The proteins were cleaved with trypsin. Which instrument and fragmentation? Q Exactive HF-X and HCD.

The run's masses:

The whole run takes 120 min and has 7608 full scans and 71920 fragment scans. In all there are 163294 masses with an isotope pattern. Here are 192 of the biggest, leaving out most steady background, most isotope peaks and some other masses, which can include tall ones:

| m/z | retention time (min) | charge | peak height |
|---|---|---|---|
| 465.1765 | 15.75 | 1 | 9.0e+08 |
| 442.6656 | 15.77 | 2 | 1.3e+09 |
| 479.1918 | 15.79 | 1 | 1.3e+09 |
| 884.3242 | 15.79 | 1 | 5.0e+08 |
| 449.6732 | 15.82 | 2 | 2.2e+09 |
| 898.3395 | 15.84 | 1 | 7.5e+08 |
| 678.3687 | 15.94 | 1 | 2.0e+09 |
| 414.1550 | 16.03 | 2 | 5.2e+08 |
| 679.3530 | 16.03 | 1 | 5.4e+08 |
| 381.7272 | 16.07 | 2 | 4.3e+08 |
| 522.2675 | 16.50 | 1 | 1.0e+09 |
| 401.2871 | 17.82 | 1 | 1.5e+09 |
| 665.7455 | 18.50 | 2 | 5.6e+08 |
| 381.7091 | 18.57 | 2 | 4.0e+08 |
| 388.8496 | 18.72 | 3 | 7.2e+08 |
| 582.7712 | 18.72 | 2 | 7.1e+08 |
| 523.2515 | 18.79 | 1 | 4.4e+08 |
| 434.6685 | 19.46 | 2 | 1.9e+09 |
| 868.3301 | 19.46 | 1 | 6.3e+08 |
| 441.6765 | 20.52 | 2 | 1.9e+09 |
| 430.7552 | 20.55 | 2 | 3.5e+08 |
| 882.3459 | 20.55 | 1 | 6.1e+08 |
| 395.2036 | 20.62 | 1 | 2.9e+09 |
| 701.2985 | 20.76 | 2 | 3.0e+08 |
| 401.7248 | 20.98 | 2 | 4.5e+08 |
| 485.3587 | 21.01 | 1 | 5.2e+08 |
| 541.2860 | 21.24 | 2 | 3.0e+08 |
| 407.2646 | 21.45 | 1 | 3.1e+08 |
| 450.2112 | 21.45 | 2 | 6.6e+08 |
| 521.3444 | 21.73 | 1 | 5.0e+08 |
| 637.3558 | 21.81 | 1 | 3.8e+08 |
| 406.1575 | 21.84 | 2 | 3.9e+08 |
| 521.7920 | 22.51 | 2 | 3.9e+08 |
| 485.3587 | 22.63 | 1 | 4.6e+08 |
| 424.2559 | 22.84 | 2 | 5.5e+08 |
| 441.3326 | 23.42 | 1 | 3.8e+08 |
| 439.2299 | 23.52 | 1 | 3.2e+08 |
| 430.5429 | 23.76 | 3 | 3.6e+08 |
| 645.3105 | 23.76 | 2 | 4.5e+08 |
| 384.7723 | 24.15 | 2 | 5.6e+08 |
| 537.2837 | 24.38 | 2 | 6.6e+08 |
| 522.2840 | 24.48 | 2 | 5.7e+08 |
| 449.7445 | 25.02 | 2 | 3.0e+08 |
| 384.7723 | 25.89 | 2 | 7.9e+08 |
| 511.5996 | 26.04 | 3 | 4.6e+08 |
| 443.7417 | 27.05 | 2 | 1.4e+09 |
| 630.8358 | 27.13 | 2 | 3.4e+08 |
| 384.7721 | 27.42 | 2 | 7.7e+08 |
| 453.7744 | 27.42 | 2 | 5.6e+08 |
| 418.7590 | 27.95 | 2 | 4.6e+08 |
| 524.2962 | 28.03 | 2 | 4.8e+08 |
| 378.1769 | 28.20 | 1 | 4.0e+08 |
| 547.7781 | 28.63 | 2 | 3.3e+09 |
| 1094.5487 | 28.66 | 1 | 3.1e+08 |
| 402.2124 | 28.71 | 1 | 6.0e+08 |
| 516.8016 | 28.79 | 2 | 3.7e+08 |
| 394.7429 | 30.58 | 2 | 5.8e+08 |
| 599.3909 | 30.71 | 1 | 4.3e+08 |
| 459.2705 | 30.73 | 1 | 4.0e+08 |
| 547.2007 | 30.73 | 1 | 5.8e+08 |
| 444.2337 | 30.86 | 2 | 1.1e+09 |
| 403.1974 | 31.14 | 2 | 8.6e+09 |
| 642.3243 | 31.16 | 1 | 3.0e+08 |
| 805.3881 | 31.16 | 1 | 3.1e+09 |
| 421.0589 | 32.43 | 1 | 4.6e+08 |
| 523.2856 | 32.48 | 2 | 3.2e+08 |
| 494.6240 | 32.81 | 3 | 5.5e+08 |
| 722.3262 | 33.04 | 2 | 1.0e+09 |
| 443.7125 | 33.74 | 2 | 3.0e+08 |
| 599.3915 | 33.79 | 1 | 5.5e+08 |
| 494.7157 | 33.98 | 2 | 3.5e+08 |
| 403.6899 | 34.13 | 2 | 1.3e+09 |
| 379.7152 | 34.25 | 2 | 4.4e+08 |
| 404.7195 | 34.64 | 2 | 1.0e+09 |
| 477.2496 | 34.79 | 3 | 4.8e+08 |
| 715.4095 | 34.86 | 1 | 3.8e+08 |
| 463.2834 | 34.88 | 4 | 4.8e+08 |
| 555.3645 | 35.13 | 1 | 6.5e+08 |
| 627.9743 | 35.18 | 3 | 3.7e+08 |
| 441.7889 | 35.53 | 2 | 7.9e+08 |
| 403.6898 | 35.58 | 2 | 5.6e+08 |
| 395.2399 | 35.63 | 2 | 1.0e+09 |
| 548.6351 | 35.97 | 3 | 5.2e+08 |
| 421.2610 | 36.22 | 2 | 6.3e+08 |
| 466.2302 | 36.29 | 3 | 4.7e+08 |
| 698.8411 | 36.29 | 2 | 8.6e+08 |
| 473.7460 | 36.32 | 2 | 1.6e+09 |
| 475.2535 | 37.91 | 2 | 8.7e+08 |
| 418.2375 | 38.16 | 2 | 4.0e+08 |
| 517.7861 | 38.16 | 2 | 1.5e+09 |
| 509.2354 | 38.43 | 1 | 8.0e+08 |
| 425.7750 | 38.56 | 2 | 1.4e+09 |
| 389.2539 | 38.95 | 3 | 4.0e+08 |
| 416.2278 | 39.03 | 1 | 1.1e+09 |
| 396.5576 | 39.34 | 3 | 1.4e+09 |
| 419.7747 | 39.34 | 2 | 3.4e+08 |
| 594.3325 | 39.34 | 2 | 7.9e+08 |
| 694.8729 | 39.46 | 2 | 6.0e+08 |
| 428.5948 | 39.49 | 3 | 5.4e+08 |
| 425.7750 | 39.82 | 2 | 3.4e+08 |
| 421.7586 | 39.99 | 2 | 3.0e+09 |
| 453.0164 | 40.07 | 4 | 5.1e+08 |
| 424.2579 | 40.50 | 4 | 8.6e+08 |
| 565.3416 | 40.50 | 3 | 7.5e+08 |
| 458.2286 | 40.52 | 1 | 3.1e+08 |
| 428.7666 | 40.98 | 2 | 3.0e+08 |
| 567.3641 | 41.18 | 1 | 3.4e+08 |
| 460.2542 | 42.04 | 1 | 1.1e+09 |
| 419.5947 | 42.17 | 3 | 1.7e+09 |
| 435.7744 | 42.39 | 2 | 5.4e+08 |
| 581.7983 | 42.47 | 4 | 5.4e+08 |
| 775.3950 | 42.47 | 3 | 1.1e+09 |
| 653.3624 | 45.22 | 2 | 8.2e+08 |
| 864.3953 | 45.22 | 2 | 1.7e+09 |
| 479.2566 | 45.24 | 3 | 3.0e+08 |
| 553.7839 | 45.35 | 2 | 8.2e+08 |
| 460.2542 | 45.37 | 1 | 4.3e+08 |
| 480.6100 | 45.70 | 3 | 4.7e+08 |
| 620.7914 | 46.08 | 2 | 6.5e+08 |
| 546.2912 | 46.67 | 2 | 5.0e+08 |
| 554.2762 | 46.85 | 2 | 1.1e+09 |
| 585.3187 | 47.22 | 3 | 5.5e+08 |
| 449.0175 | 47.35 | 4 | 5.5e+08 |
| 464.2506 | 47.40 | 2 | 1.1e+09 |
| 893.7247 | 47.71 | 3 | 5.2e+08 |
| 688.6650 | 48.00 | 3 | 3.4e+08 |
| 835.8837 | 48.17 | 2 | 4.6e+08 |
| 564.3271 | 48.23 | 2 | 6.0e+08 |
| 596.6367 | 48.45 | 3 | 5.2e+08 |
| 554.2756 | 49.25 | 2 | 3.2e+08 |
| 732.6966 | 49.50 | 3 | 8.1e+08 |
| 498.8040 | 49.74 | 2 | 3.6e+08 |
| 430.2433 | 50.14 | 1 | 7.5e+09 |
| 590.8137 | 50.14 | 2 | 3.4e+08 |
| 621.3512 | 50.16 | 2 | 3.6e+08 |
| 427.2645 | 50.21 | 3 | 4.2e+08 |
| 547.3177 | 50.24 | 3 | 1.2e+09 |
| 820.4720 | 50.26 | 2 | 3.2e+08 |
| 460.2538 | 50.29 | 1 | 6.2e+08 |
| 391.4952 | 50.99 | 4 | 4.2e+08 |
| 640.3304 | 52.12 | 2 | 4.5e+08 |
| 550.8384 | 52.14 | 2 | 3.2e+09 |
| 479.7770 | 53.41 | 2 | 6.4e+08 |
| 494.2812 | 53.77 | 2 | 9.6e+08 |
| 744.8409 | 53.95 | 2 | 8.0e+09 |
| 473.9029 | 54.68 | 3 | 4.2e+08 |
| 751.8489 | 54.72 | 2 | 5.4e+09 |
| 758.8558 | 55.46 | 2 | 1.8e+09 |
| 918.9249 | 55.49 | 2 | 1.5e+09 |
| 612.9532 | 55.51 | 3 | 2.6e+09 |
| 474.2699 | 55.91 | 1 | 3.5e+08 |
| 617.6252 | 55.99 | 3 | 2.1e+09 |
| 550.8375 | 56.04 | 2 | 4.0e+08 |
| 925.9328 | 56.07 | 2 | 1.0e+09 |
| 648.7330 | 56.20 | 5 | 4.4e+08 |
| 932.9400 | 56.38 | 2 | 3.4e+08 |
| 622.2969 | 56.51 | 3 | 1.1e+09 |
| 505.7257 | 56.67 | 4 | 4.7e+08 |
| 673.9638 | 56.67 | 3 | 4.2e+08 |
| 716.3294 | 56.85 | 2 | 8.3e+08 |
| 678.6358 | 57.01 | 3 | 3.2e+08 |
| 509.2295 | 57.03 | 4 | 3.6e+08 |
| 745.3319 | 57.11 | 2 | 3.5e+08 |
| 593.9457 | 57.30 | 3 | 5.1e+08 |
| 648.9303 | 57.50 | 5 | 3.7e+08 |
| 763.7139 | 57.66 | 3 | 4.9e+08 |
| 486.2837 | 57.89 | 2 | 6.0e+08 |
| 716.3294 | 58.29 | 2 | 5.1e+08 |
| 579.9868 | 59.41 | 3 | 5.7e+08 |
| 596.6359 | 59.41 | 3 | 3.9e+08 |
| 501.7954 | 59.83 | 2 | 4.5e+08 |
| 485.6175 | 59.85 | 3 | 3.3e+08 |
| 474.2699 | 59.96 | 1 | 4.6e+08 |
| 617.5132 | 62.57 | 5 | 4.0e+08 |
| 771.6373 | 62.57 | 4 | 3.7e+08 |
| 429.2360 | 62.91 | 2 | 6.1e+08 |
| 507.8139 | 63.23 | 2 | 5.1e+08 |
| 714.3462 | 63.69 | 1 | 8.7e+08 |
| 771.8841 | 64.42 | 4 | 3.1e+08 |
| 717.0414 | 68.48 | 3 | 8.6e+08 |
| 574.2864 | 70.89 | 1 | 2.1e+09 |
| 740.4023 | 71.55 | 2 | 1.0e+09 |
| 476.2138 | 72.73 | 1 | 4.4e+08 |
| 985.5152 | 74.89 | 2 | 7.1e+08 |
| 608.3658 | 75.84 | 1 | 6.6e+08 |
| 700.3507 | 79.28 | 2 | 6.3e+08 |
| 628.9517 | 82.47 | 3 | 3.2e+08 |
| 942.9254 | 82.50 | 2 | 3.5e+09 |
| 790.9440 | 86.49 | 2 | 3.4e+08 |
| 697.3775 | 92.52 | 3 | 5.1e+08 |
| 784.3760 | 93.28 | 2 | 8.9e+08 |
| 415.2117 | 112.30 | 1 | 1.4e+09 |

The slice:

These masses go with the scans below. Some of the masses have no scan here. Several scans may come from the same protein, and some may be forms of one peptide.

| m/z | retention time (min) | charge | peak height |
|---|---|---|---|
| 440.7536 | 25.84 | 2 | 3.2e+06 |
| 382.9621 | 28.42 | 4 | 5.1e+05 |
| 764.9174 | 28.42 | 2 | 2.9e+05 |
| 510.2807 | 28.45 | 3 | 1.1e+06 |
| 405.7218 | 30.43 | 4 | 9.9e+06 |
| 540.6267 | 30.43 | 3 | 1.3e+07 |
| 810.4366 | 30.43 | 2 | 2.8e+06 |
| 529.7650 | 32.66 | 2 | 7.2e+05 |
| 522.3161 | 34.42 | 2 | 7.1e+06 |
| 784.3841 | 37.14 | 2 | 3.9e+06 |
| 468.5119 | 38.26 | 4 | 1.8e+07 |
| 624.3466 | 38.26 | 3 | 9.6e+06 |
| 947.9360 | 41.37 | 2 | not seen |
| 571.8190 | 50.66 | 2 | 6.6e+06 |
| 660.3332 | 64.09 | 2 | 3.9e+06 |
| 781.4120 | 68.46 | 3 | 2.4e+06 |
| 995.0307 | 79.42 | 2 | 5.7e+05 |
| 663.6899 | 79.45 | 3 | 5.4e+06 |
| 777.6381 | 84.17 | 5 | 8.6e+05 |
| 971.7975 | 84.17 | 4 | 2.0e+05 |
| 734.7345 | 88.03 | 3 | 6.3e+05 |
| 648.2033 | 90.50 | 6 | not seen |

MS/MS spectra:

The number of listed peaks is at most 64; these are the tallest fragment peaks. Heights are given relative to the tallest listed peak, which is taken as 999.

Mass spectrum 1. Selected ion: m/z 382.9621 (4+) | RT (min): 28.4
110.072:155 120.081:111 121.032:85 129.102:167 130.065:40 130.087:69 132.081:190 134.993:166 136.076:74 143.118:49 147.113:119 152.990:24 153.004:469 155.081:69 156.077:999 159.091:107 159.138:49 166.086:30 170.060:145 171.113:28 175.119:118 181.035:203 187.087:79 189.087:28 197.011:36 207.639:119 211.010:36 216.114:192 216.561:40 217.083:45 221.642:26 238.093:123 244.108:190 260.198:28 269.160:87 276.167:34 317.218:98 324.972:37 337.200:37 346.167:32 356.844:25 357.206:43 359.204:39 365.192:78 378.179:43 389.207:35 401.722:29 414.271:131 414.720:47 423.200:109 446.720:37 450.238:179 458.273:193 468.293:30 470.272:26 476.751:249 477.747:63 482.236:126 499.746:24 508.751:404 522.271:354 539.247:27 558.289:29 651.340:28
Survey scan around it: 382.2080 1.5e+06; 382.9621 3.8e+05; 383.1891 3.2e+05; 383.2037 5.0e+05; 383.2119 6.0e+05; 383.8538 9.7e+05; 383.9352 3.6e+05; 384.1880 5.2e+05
Plausible peptides:
#1 LREAAM(ox)RGDVPGLK - probable
Fragment matches:
- 147.113: y1
- 260.198: y2
- 317.218: y3
- 414.271: y4
- 207.639: y4²⁺
- 470.272: b4
- 508.751: b9²⁺
- 558.289: b10²⁺
- 129.102: y1-H2O
- 130.087: y1-NH3
- 499.746: b9-H2O²⁺

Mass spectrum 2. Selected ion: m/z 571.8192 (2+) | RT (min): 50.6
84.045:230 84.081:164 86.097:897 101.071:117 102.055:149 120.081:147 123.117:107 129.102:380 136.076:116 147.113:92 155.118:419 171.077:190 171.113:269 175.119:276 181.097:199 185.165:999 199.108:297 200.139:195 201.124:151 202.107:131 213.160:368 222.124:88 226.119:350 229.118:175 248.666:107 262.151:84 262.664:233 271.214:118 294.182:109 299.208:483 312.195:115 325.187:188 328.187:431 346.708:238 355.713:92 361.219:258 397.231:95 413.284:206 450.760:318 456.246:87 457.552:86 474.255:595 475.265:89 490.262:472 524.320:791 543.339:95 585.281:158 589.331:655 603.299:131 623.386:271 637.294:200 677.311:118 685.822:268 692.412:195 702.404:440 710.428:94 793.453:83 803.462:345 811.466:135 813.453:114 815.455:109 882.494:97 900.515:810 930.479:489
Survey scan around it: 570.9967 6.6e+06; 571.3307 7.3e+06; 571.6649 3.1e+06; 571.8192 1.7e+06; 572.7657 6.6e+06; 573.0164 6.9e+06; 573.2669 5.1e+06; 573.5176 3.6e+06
Plausible peptides:
#1 VLDIVEPTEK - confident
Fragment matches:
- 147.113: y1
- 474.255: y4
- 603.299: y5
- 815.455: y7
- 930.479: y8
- 213.160: b2
- 328.187: b3
- 129.102: y1-H2O
- 456.246: y4-H2O
- 185.165: a2
- 84.045: E-H2O immonium
- 84.081: K-NH3 immonium
- 86.097: L/I immonium
- 102.055: E immonium

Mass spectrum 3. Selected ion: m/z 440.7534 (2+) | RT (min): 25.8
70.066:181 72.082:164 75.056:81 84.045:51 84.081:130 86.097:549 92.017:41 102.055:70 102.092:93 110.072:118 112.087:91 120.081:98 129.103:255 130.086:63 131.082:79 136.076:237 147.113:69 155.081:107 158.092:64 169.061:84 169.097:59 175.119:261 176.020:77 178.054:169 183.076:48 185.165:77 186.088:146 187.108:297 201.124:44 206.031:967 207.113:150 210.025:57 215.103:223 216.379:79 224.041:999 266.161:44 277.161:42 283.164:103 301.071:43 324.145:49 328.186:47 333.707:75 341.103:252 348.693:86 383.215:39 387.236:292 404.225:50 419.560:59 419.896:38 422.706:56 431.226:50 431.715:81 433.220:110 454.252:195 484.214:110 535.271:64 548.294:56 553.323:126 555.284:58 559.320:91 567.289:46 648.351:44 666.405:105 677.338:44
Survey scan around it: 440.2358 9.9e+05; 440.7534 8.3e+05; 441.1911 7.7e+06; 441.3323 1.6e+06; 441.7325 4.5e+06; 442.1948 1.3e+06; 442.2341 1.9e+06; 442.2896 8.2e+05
Plausible peptides:
#1 DVLVAHAR - confident
Fragment matches:
- 175.119: y1
- 383.215: y3
- 454.252: y4
- 553.323: y5
- 277.161: y5²⁺
- 666.405: y6
- 333.707: y6²⁺
- 215.103: b2
- 328.186: b3
- 158.092: y1-NH3
- 187.108: a2
- 72.082: V immonium
- 86.097: L/I immonium
- 110.072: H immonium
- 112.087: R-NH3 immonium

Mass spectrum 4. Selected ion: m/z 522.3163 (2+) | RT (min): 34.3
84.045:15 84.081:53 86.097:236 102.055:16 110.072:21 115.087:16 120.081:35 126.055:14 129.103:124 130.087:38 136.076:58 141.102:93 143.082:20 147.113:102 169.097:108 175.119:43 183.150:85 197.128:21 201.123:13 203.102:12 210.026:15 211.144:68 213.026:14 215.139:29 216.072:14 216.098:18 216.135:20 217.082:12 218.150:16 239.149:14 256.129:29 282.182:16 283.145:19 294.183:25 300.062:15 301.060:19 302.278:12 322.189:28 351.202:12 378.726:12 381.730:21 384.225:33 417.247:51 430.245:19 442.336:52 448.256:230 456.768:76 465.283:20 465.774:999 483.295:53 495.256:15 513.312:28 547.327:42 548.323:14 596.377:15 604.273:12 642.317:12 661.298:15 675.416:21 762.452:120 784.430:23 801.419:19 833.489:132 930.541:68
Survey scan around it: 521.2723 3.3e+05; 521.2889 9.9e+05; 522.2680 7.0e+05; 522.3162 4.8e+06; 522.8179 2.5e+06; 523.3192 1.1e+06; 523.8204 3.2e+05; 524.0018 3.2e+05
Plausible peptides:
#1 IPASKVPGFK - confident
Fragment matches:
- 147.113: y1
- 294.183: y2
- 351.202: y3
- 448.256: y4
- 547.327: y5
- 675.416: y6
- 762.452: y7
- 381.730: y7²⁺
- 833.489: y8
- 417.247: y8²⁺
- 930.541: y9
- 465.774: y9²⁺
- 211.144: b2
- 282.182: b3
- 596.377: b6
- 129.103: y1-H2O
- 130.087: y1-NH3
- 430.245: y4-H2O
- 456.768: y9-H2O²⁺
- 183.150: a2
- 513.312: parent-H2O²⁺
- 141.102: int PA-CO
- 169.097: int PA
- 197.128: int VP
- 216.135: int SK
- 256.129: int PAS
- 384.225: int PASK
- 483.295: int PASKV
- 84.081: K-NH3 immonium
- 86.097: L/I immonium
- 120.081: F immonium

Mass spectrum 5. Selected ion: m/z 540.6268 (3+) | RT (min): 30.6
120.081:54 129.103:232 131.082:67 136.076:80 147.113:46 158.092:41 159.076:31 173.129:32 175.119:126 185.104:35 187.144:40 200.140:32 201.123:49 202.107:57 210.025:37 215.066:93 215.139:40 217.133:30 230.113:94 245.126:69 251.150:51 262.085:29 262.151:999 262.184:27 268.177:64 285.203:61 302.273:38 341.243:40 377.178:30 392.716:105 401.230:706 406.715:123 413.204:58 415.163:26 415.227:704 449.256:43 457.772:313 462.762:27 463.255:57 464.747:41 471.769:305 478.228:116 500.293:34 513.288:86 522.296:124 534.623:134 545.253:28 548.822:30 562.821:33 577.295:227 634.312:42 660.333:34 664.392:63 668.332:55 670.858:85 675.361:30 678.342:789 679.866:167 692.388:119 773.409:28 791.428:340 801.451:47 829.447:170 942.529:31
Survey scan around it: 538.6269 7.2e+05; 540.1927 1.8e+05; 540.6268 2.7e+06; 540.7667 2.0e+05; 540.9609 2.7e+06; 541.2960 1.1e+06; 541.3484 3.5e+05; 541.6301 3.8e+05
Plausible peptides:
#1 KRPFYHLTVTDSR - confident
Fragment matches:
- 175.119: y1
- 262.151: y2
- 377.178: y3
- 478.228: y4
- 577.295: y5
- 678.342: y6
- 791.428: y7
- 464.747: y8²⁺
- 285.203: b2
- 692.388: b5
- 829.447: b6
- 415.227: b6²⁺
- 942.529: b7
- 471.769: b7²⁺
- 522.296: b8²⁺
- 679.866: b11²⁺
- 158.092: y1-NH3
- 245.126: y2-NH3
- 660.333: y6-H2O
- 773.409: y7-H2O
- 268.177: b2-NH3
- 675.361: b5-NH3
- 406.715: b6-NH3²⁺
- 462.762: b7-H2O²⁺
- 463.255: b7-NH3²⁺
- 513.288: b8-H2O²⁺
- 562.821: b9-H2O²⁺
- 670.858: b11-H2O²⁺
- 664.392: a5
- 801.451: a6
- 534.623: parent-H2O³⁺
- 173.129: int TV-CO
- 187.144: int LT-CO
- 201.123: int TV
- 215.139: int LT
- 251.150: int HL
- 401.230: int RPF
- 545.253: int PFYH
- 120.081: F immonium
- 136.076: Y immonium

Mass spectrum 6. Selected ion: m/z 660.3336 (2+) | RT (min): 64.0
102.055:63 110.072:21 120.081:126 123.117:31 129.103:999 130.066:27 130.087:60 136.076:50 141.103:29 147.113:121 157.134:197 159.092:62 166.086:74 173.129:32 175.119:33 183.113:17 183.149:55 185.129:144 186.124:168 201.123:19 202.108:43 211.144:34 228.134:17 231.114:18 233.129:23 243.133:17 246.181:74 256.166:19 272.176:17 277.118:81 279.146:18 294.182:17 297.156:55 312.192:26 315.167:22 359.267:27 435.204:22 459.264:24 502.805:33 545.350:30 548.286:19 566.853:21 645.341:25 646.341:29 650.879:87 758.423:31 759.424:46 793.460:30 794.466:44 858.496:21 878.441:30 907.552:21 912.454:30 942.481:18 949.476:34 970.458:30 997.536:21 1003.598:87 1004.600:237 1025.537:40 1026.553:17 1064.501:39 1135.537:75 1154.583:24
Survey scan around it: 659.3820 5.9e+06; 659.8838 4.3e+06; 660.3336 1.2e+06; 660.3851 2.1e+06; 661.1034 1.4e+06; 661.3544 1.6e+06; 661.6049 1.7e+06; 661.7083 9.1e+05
Plausible peptides:
#1 ALADAAREGGLEF - confident
Fragment matches:
- 166.086: y1
- 878.441: y8
- 949.476: y9
- 1064.501: y10
- 1135.537: y11
- 185.129: b2
- 256.166: b3
- 912.454: b10
- 1025.537: b11
- 1154.583: b12
- 277.118: y2-H2O
- 157.134: a2
- 228.134: int GGL
- 102.055: E immonium
- 120.081: F immonium
Likely co-fragmented peptide: EGKPITFWLVK [z=2] - y1 147.113, y2 246.181, b3 315.167, y3 359.267, y6 793.460, y8 1003.598

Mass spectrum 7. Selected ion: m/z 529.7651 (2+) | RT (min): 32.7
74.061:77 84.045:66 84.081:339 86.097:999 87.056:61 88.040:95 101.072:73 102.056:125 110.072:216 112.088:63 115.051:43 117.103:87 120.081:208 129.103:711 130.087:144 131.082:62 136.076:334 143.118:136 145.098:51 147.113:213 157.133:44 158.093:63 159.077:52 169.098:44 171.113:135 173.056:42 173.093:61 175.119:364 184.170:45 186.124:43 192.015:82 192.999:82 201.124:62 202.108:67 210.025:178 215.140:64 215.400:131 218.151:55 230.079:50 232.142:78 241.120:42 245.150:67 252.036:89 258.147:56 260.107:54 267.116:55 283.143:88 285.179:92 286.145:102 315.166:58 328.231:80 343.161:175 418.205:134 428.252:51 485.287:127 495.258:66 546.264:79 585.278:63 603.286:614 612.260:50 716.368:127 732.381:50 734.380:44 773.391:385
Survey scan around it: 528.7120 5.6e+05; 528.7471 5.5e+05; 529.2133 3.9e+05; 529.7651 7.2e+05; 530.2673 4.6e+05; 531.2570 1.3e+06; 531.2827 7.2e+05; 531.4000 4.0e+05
Plausible peptides:
#1 DGLGGLQGDGR(me) - unlikely
#2 DGLGGLQGD(me)GR - unlikely
Too few site-determining ions to place the modification firmly.
Fragment matches (first sequence):
- 418.205: y4
- 546.264: y5
- 716.368: y7
- 773.391: y8
- 173.056: b2
- 343.161: b4
- 495.258: b6-H2O
- 88.040: a1
- 258.147: a3
- 315.166: a4
- 230.079: int GDG
- 84.045: Q-NH3 immonium
- 86.097: L/I immonium
- 101.072: Q immonium

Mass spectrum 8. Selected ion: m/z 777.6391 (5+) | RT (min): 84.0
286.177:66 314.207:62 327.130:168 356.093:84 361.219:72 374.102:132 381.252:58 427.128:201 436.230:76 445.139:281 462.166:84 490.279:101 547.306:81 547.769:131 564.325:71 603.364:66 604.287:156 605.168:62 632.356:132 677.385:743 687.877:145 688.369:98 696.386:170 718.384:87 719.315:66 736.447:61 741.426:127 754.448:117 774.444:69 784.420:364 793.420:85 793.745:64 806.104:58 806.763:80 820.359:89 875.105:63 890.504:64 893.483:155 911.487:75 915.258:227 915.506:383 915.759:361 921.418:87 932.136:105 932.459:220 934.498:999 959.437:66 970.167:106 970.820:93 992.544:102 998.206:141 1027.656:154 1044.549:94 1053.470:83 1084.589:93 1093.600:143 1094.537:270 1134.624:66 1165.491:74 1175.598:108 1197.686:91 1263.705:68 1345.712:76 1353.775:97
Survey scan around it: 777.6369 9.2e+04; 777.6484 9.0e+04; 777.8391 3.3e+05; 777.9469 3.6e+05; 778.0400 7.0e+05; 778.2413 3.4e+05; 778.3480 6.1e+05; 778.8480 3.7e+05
Plausible peptides:
#1 LITAIIKPFKLDDVREALADNGVQGITVTEVKGFGR - probable
Fragment matches:
- 436.230: y4
- 564.325: y5
- 893.483: y8
- 992.544: y9
- 1093.600: y10
- 547.306: y10²⁺
- 1263.705: y12
- 632.356: y12²⁺
- 696.386: y13²⁺
- 806.104: y23³⁺
- 1044.549: y29³⁺
- 687.877: y13-NH3²⁺
- 381.252: b4-H2O

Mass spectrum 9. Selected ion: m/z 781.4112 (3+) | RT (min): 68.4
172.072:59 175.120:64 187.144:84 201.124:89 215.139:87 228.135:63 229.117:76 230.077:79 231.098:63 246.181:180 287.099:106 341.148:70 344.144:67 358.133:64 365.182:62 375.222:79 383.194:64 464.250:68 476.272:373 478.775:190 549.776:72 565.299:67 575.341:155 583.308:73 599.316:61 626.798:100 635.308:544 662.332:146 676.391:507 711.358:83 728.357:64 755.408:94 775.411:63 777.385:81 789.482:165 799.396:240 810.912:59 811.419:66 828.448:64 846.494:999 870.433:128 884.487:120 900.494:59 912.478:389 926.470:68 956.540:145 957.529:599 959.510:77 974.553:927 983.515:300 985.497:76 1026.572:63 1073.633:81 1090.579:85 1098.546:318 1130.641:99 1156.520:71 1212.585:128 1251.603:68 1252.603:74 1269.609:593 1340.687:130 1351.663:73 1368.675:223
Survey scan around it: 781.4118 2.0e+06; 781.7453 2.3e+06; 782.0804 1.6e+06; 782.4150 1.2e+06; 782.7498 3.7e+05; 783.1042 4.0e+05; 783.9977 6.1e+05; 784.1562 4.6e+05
Plausible peptides:
#1 LDDVREALADNGVQGITVTEVK - confident
Fragment matches:
- 246.181: y2
- 375.222: y3
- 476.272: y4
- 575.341: y5
- 676.391: y6
- 846.494: y8
- 974.553: y9
- 1130.641: y11
- 229.117: b2
- 344.144: b3
- 599.316: b5
- 728.357: b6
- 799.396: b7
- 912.478: b8
- 983.515: b9
- 1098.546: b10
- 549.776: b10²⁺
- 1212.585: b11
- 1269.609: b12
- 635.308: b12²⁺
- 1368.675: b13
- 777.385: b15²⁺
- 956.540: y9-H2O
- 957.529: y9-NH3
- 478.775: y9-H2O²⁺
- 1251.603: b12-H2O
- 626.798: b12-NH3²⁺
- 201.124: a2
- 884.487: a8
- 1340.687: a13
- 775.411: parent-H2O³⁺
- 172.072: int NG
- 187.144: int IT-CO
- 215.139: int IT
- 228.135: int VQ
- 230.077: int DN
- 231.098: int TE
- 287.099: int DNG
- 358.133: int ADNG
- 1252.603: b12-H2O+i

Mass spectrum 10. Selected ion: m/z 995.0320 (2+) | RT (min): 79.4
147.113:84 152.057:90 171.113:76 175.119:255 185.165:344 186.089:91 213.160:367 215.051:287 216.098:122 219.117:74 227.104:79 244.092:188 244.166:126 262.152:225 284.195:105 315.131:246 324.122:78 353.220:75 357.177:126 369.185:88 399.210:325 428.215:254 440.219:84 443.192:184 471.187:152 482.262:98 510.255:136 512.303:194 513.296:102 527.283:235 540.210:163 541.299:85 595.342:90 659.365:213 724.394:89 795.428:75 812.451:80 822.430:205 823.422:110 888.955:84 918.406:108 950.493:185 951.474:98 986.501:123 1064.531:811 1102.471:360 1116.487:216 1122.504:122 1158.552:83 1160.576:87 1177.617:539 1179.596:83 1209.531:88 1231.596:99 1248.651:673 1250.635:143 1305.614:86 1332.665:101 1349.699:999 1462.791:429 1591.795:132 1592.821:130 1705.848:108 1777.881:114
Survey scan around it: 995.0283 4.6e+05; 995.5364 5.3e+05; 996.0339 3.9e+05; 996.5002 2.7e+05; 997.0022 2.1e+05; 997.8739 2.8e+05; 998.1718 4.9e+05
Plausible peptides:
#1 VLANELTAINQYFLHSR - confident
Fragment matches:
- 175.119: y1
- 262.152: y2
- 399.210: y3
- 512.303: y4
- 659.365: y5
- 822.430: y6
- 950.493: y7
- 1064.531: y8
- 1177.617: y9
- 1248.651: y10
- 1349.699: y11
- 1462.791: y12
- 1705.848: y14
- 888.955: y15²⁺
- 213.160: b2
- 284.195: b3
- 527.283: b5
- 812.451: b8
- 1160.576: y9-NH3
- 1332.665: y11-NH3
- 510.255: b5-NH3
- 724.394: b7-NH3
- 795.428: b8-NH3
- 185.165: a2
- 186.089: int AN
- 216.098: int NE-CO
- 244.092: int NE
- 315.131: int ANE
- 357.177: int NEL
- 428.215: int LANE

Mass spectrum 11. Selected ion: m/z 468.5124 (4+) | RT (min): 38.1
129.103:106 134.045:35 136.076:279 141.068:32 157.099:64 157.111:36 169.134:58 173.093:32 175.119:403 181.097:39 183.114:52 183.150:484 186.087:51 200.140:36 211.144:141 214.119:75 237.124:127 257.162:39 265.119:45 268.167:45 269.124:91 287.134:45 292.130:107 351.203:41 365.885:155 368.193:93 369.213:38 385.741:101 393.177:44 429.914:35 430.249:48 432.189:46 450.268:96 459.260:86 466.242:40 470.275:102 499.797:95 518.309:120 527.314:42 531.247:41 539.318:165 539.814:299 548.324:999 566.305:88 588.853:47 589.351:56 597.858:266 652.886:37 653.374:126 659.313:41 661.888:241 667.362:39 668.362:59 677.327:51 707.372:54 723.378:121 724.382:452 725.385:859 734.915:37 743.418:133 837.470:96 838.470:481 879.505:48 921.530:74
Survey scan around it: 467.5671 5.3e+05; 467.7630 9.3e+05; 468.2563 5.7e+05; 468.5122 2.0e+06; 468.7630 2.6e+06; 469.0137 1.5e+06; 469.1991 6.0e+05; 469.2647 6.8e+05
Plausible peptides:
#1 VGGATYQVPVEVRPSRR - confident
Fragment matches:
- 175.119: y1
- 385.741: y6²⁺
- 450.268: y7²⁺
- 499.797: y8²⁺
- 548.324: y9²⁺
- 365.885: y9³⁺
- 597.858: y10²⁺
- 661.888: y11²⁺
- 743.418: y12²⁺
- 157.099: b2
- 214.119: b3
- 677.327: b7
- 566.305: b16³⁺
- 539.318: y9-H2O²⁺
- 539.814: y9-NH3²⁺
- 588.853: y10-H2O²⁺
- 589.351: y10-NH3²⁺
- 652.886: y11-H2O²⁺
- 653.374: y11-NH3²⁺
- 368.193: b5-H2O
- 659.313: b7-H2O
- 129.103: a2
- 173.093: int AT
- 186.087: int GGA
- 237.124: int TY-CO
- 265.119: int TY
- 287.134: int GGAT
- 292.130: int YQ
- 393.177: int TYQ
- 136.076: Y immonium

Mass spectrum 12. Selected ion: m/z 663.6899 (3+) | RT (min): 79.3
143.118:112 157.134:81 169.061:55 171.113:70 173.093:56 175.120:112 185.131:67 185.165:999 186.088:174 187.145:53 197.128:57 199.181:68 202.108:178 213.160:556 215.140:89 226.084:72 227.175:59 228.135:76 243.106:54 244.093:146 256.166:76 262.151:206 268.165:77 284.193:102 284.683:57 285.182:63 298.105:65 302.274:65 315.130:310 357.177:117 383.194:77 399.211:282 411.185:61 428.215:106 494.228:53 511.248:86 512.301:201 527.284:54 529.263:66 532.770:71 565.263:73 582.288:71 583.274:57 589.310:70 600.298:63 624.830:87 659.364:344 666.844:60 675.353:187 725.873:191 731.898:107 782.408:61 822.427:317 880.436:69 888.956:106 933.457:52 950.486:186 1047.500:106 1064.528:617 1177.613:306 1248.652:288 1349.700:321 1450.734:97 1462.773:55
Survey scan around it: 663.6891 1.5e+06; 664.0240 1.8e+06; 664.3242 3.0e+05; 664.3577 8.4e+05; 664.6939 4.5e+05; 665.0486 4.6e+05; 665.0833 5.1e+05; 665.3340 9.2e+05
Same neutral mass as scan 10, at another charge and at about the same time. Shared peaks include that scan's y6, y7, y8, y9, y10, y11, y12 and y15²⁺.
Plausible peptides:
#1 VLANELTAINQYFLHSR - confident
Fragment matches:
- 175.120: y1
- 262.151: y2
- 399.211: y3
- 659.364: y5
- 822.427: y6
- 950.486: y7
- 1064.528: y8
- 532.770: y8²⁺
- 1177.613: y9
- 589.310: y9²⁺
- 1248.652: y10
- 624.830: y10²⁺
- 1349.700: y11
- 675.353: y11²⁺
- 1462.773: y12
- 731.898: y12²⁺
- 888.956: y15²⁺
- 213.160: b2
- 527.284: b5
- 933.457: y7-NH3
- 1047.500: y8-NH3
- 666.844: y11-NH3²⁺
- 880.436: y15-NH3²⁺
- 185.165: a2
- 173.093: int TA
- 186.088: int AN
- 187.145: int LT-CO
- 197.128: int LT-H2O
- 215.140: int LT
- 226.084: int NE-H2O
- 228.135: int IN
- 244.093: int NE
- 315.130: int ANE
- 357.177: int NEL
- 428.215: int LANE

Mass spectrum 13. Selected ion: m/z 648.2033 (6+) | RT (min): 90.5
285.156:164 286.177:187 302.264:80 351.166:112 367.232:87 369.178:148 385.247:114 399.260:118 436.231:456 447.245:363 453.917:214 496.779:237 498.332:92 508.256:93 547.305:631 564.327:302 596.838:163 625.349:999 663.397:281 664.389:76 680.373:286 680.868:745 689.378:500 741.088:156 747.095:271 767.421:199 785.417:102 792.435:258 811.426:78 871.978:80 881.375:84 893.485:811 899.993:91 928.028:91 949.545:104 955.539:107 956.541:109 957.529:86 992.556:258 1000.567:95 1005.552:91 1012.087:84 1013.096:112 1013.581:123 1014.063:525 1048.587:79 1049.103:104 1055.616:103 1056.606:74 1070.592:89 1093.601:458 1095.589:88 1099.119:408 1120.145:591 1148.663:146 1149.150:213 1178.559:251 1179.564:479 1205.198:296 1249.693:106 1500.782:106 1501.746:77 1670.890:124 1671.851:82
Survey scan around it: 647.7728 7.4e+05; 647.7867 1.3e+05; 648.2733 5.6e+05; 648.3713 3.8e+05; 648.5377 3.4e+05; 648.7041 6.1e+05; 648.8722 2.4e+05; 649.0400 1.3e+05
Same neutral mass as scan 8, at another charge, but 6 min later. The peaks in common include that scan's y4, y5, y8, y9, y10 and y10²⁺.
Plausible peptides:
#1 LITAIIKPFKLDDVREALADNGVQGITVTEVKGFGR - possible
Fragment matches:
- 436.231: y4
- 564.327: y5
- 663.397: y6
- 792.435: y7
- 893.485: y8
- 447.245: y8²⁺
- 992.556: y9
- 496.779: y9²⁺
- 1093.601: y10
- 547.305: y10²⁺
- 399.260: b4
- 285.156: int GVQ
- 286.177: int ITA

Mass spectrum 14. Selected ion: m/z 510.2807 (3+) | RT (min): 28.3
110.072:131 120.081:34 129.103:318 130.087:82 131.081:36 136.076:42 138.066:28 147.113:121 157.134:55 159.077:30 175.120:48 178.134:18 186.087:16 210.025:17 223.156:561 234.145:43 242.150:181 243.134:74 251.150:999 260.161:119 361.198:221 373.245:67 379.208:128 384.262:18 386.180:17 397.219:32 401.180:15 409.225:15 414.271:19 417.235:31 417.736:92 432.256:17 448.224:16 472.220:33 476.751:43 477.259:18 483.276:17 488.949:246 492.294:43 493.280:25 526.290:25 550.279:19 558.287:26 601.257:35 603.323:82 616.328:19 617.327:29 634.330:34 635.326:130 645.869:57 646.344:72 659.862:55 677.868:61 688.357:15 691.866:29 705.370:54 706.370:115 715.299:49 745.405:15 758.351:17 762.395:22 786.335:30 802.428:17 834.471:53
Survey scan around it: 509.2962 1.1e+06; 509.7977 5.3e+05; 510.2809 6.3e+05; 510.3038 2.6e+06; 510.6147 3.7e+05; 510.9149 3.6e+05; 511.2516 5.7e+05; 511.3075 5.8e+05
The same neutral mass as scan 1, in a different charge state and at about the same time. The peaks in common include scan 1's b10²⁺, y1 and y4.
Plausible peptides:
#1 LREAAM(ox)RGDVPGLK - probable
Fragment matches:
- 147.113: y1
- 414.271: y4
- 688.357: b6
- 558.287: b10²⁺
- 635.326: b12²⁺
- 691.866: b13²⁺
- 129.103: y1-H2O
- 130.087: y1-NH3
- 488.949: parent-CH4SO³⁺
Likely co-fragmented peptide: REDAENAVSQFHK [z=3] - b3 401.180, b4 472.220, b5 601.257, b6 715.299, y6 745.405, b7 786.335

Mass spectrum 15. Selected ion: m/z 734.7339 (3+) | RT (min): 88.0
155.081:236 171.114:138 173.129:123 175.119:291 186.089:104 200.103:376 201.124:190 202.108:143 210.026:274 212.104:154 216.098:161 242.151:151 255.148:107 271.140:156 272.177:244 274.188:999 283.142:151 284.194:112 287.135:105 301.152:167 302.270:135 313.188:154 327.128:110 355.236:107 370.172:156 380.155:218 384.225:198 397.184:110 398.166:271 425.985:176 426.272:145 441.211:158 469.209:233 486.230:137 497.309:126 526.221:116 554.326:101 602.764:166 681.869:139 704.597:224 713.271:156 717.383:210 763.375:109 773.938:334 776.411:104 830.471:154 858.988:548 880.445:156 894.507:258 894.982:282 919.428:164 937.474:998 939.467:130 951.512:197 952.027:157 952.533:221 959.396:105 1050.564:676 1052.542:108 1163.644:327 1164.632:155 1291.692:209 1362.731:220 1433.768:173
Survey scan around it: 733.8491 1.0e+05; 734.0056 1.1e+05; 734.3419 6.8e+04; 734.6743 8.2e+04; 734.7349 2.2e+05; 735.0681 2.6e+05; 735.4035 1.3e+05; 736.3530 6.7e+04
Plausible peptides:
#1 AGATNAGLLAAQIVGTFDDK(me)VR - confident
Fragment matches:
- 175.119: y1
- 274.188: y2
- 1050.564: y9
- 1163.644: y10
- 1291.692: y11
- 1362.731: y12
- 681.869: y12²⁺
- 1433.768: y13
- 717.383: y13²⁺
- 773.938: y14²⁺
- 830.471: y15²⁺
- 858.988: y16²⁺
- 894.507: y17²⁺
- 951.512: y18²⁺
- 200.103: b3
- 301.152: b4
- 486.230: b6
- 283.142: b4-H2O
- 397.184: b5-H2O
- 398.166: b5-NH3
- 469.209: b6-NH3
- 526.221: b7-NH3
- 171.114: int GL
- 186.089: int NA
- 216.098: int TN
- 242.151: int QI
- 271.140: int AAQ
- 287.135: int ATN
- 313.188: int AQI
- 355.236: int AGLL
- 384.225: int LAAQ

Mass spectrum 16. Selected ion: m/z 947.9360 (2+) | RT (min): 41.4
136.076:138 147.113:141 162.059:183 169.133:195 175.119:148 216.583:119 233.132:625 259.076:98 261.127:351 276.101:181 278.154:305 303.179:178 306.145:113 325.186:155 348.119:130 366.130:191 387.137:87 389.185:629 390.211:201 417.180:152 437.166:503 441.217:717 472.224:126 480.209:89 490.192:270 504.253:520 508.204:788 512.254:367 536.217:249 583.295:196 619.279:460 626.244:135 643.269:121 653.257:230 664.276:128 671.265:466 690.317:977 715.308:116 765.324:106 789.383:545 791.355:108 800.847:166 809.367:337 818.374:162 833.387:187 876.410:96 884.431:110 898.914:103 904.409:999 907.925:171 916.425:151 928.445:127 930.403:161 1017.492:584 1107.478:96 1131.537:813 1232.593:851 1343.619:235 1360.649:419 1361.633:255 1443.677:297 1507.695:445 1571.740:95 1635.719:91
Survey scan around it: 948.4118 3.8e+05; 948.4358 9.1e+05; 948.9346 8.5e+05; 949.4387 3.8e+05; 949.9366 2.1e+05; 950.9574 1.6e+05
Plausible peptides:
#1 (ac)-MIQTQSM(ox)LDVADNSGAR - probable
#2 (ac)-M(ox)IQTQSMLDVADNSGAR - unlikely
Too few site-determining ions to place the modification firmly.
Fragment matches (first sequence):
- 175.119: y1
- 303.179: y3
- 390.211: y4
- 504.253: y5
- 619.279: y6
- 690.317: y7
- 789.383: y8
- 904.409: y9
- 1017.492: y10

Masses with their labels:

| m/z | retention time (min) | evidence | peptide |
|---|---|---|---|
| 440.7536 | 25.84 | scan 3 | DVLVAHAR |
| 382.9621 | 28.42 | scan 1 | LREAAM(ox)RGDVPGLK |
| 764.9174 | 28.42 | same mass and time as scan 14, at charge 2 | LREAAM(ox)RGDVPGLK |
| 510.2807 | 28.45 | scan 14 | LREAAM(ox)RGDVPGLK |
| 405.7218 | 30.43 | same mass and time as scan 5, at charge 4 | KRPFYHLTVTDSR |
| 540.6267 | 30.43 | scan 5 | KRPFYHLTVTDSR |
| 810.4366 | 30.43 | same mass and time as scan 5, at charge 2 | KRPFYHLTVTDSR |
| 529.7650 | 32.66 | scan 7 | DGLGGLQGDGR(me) (only a guess) |
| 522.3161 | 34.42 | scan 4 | IPASKVPGFK |
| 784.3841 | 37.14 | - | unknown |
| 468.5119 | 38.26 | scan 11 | VGGATYQVPVEVRPSRR |
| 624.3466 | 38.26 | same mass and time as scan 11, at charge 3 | VGGATYQVPVEVRPSRR |
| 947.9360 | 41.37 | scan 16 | (ac)-MIQTQSM(ox)LDVADNSGAR (site uncertain) |
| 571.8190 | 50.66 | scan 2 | VLDIVEPTEK |
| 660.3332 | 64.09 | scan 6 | ALADAAREGGLEF |
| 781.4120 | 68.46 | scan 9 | LDDVREALADNGVQGITVTEVK |
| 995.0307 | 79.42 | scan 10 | VLANELTAINQYFLHSR |
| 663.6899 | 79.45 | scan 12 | VLANELTAINQYFLHSR |
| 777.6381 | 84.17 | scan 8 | LITAIIKPFKLDDVREALADNGVQGITVTEVKGFGR |
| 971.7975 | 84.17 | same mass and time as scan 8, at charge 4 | LITAIIKPFKLDDVREALADNGVQGITVTEVKGFGR |
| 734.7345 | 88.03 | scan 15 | AGATNAGLLAAQIVGTFDDK(me)VR |
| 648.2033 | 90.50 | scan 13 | LITAIIKPFKLDDVREALADNGVQGITVTEVKGFGR (uncertain) |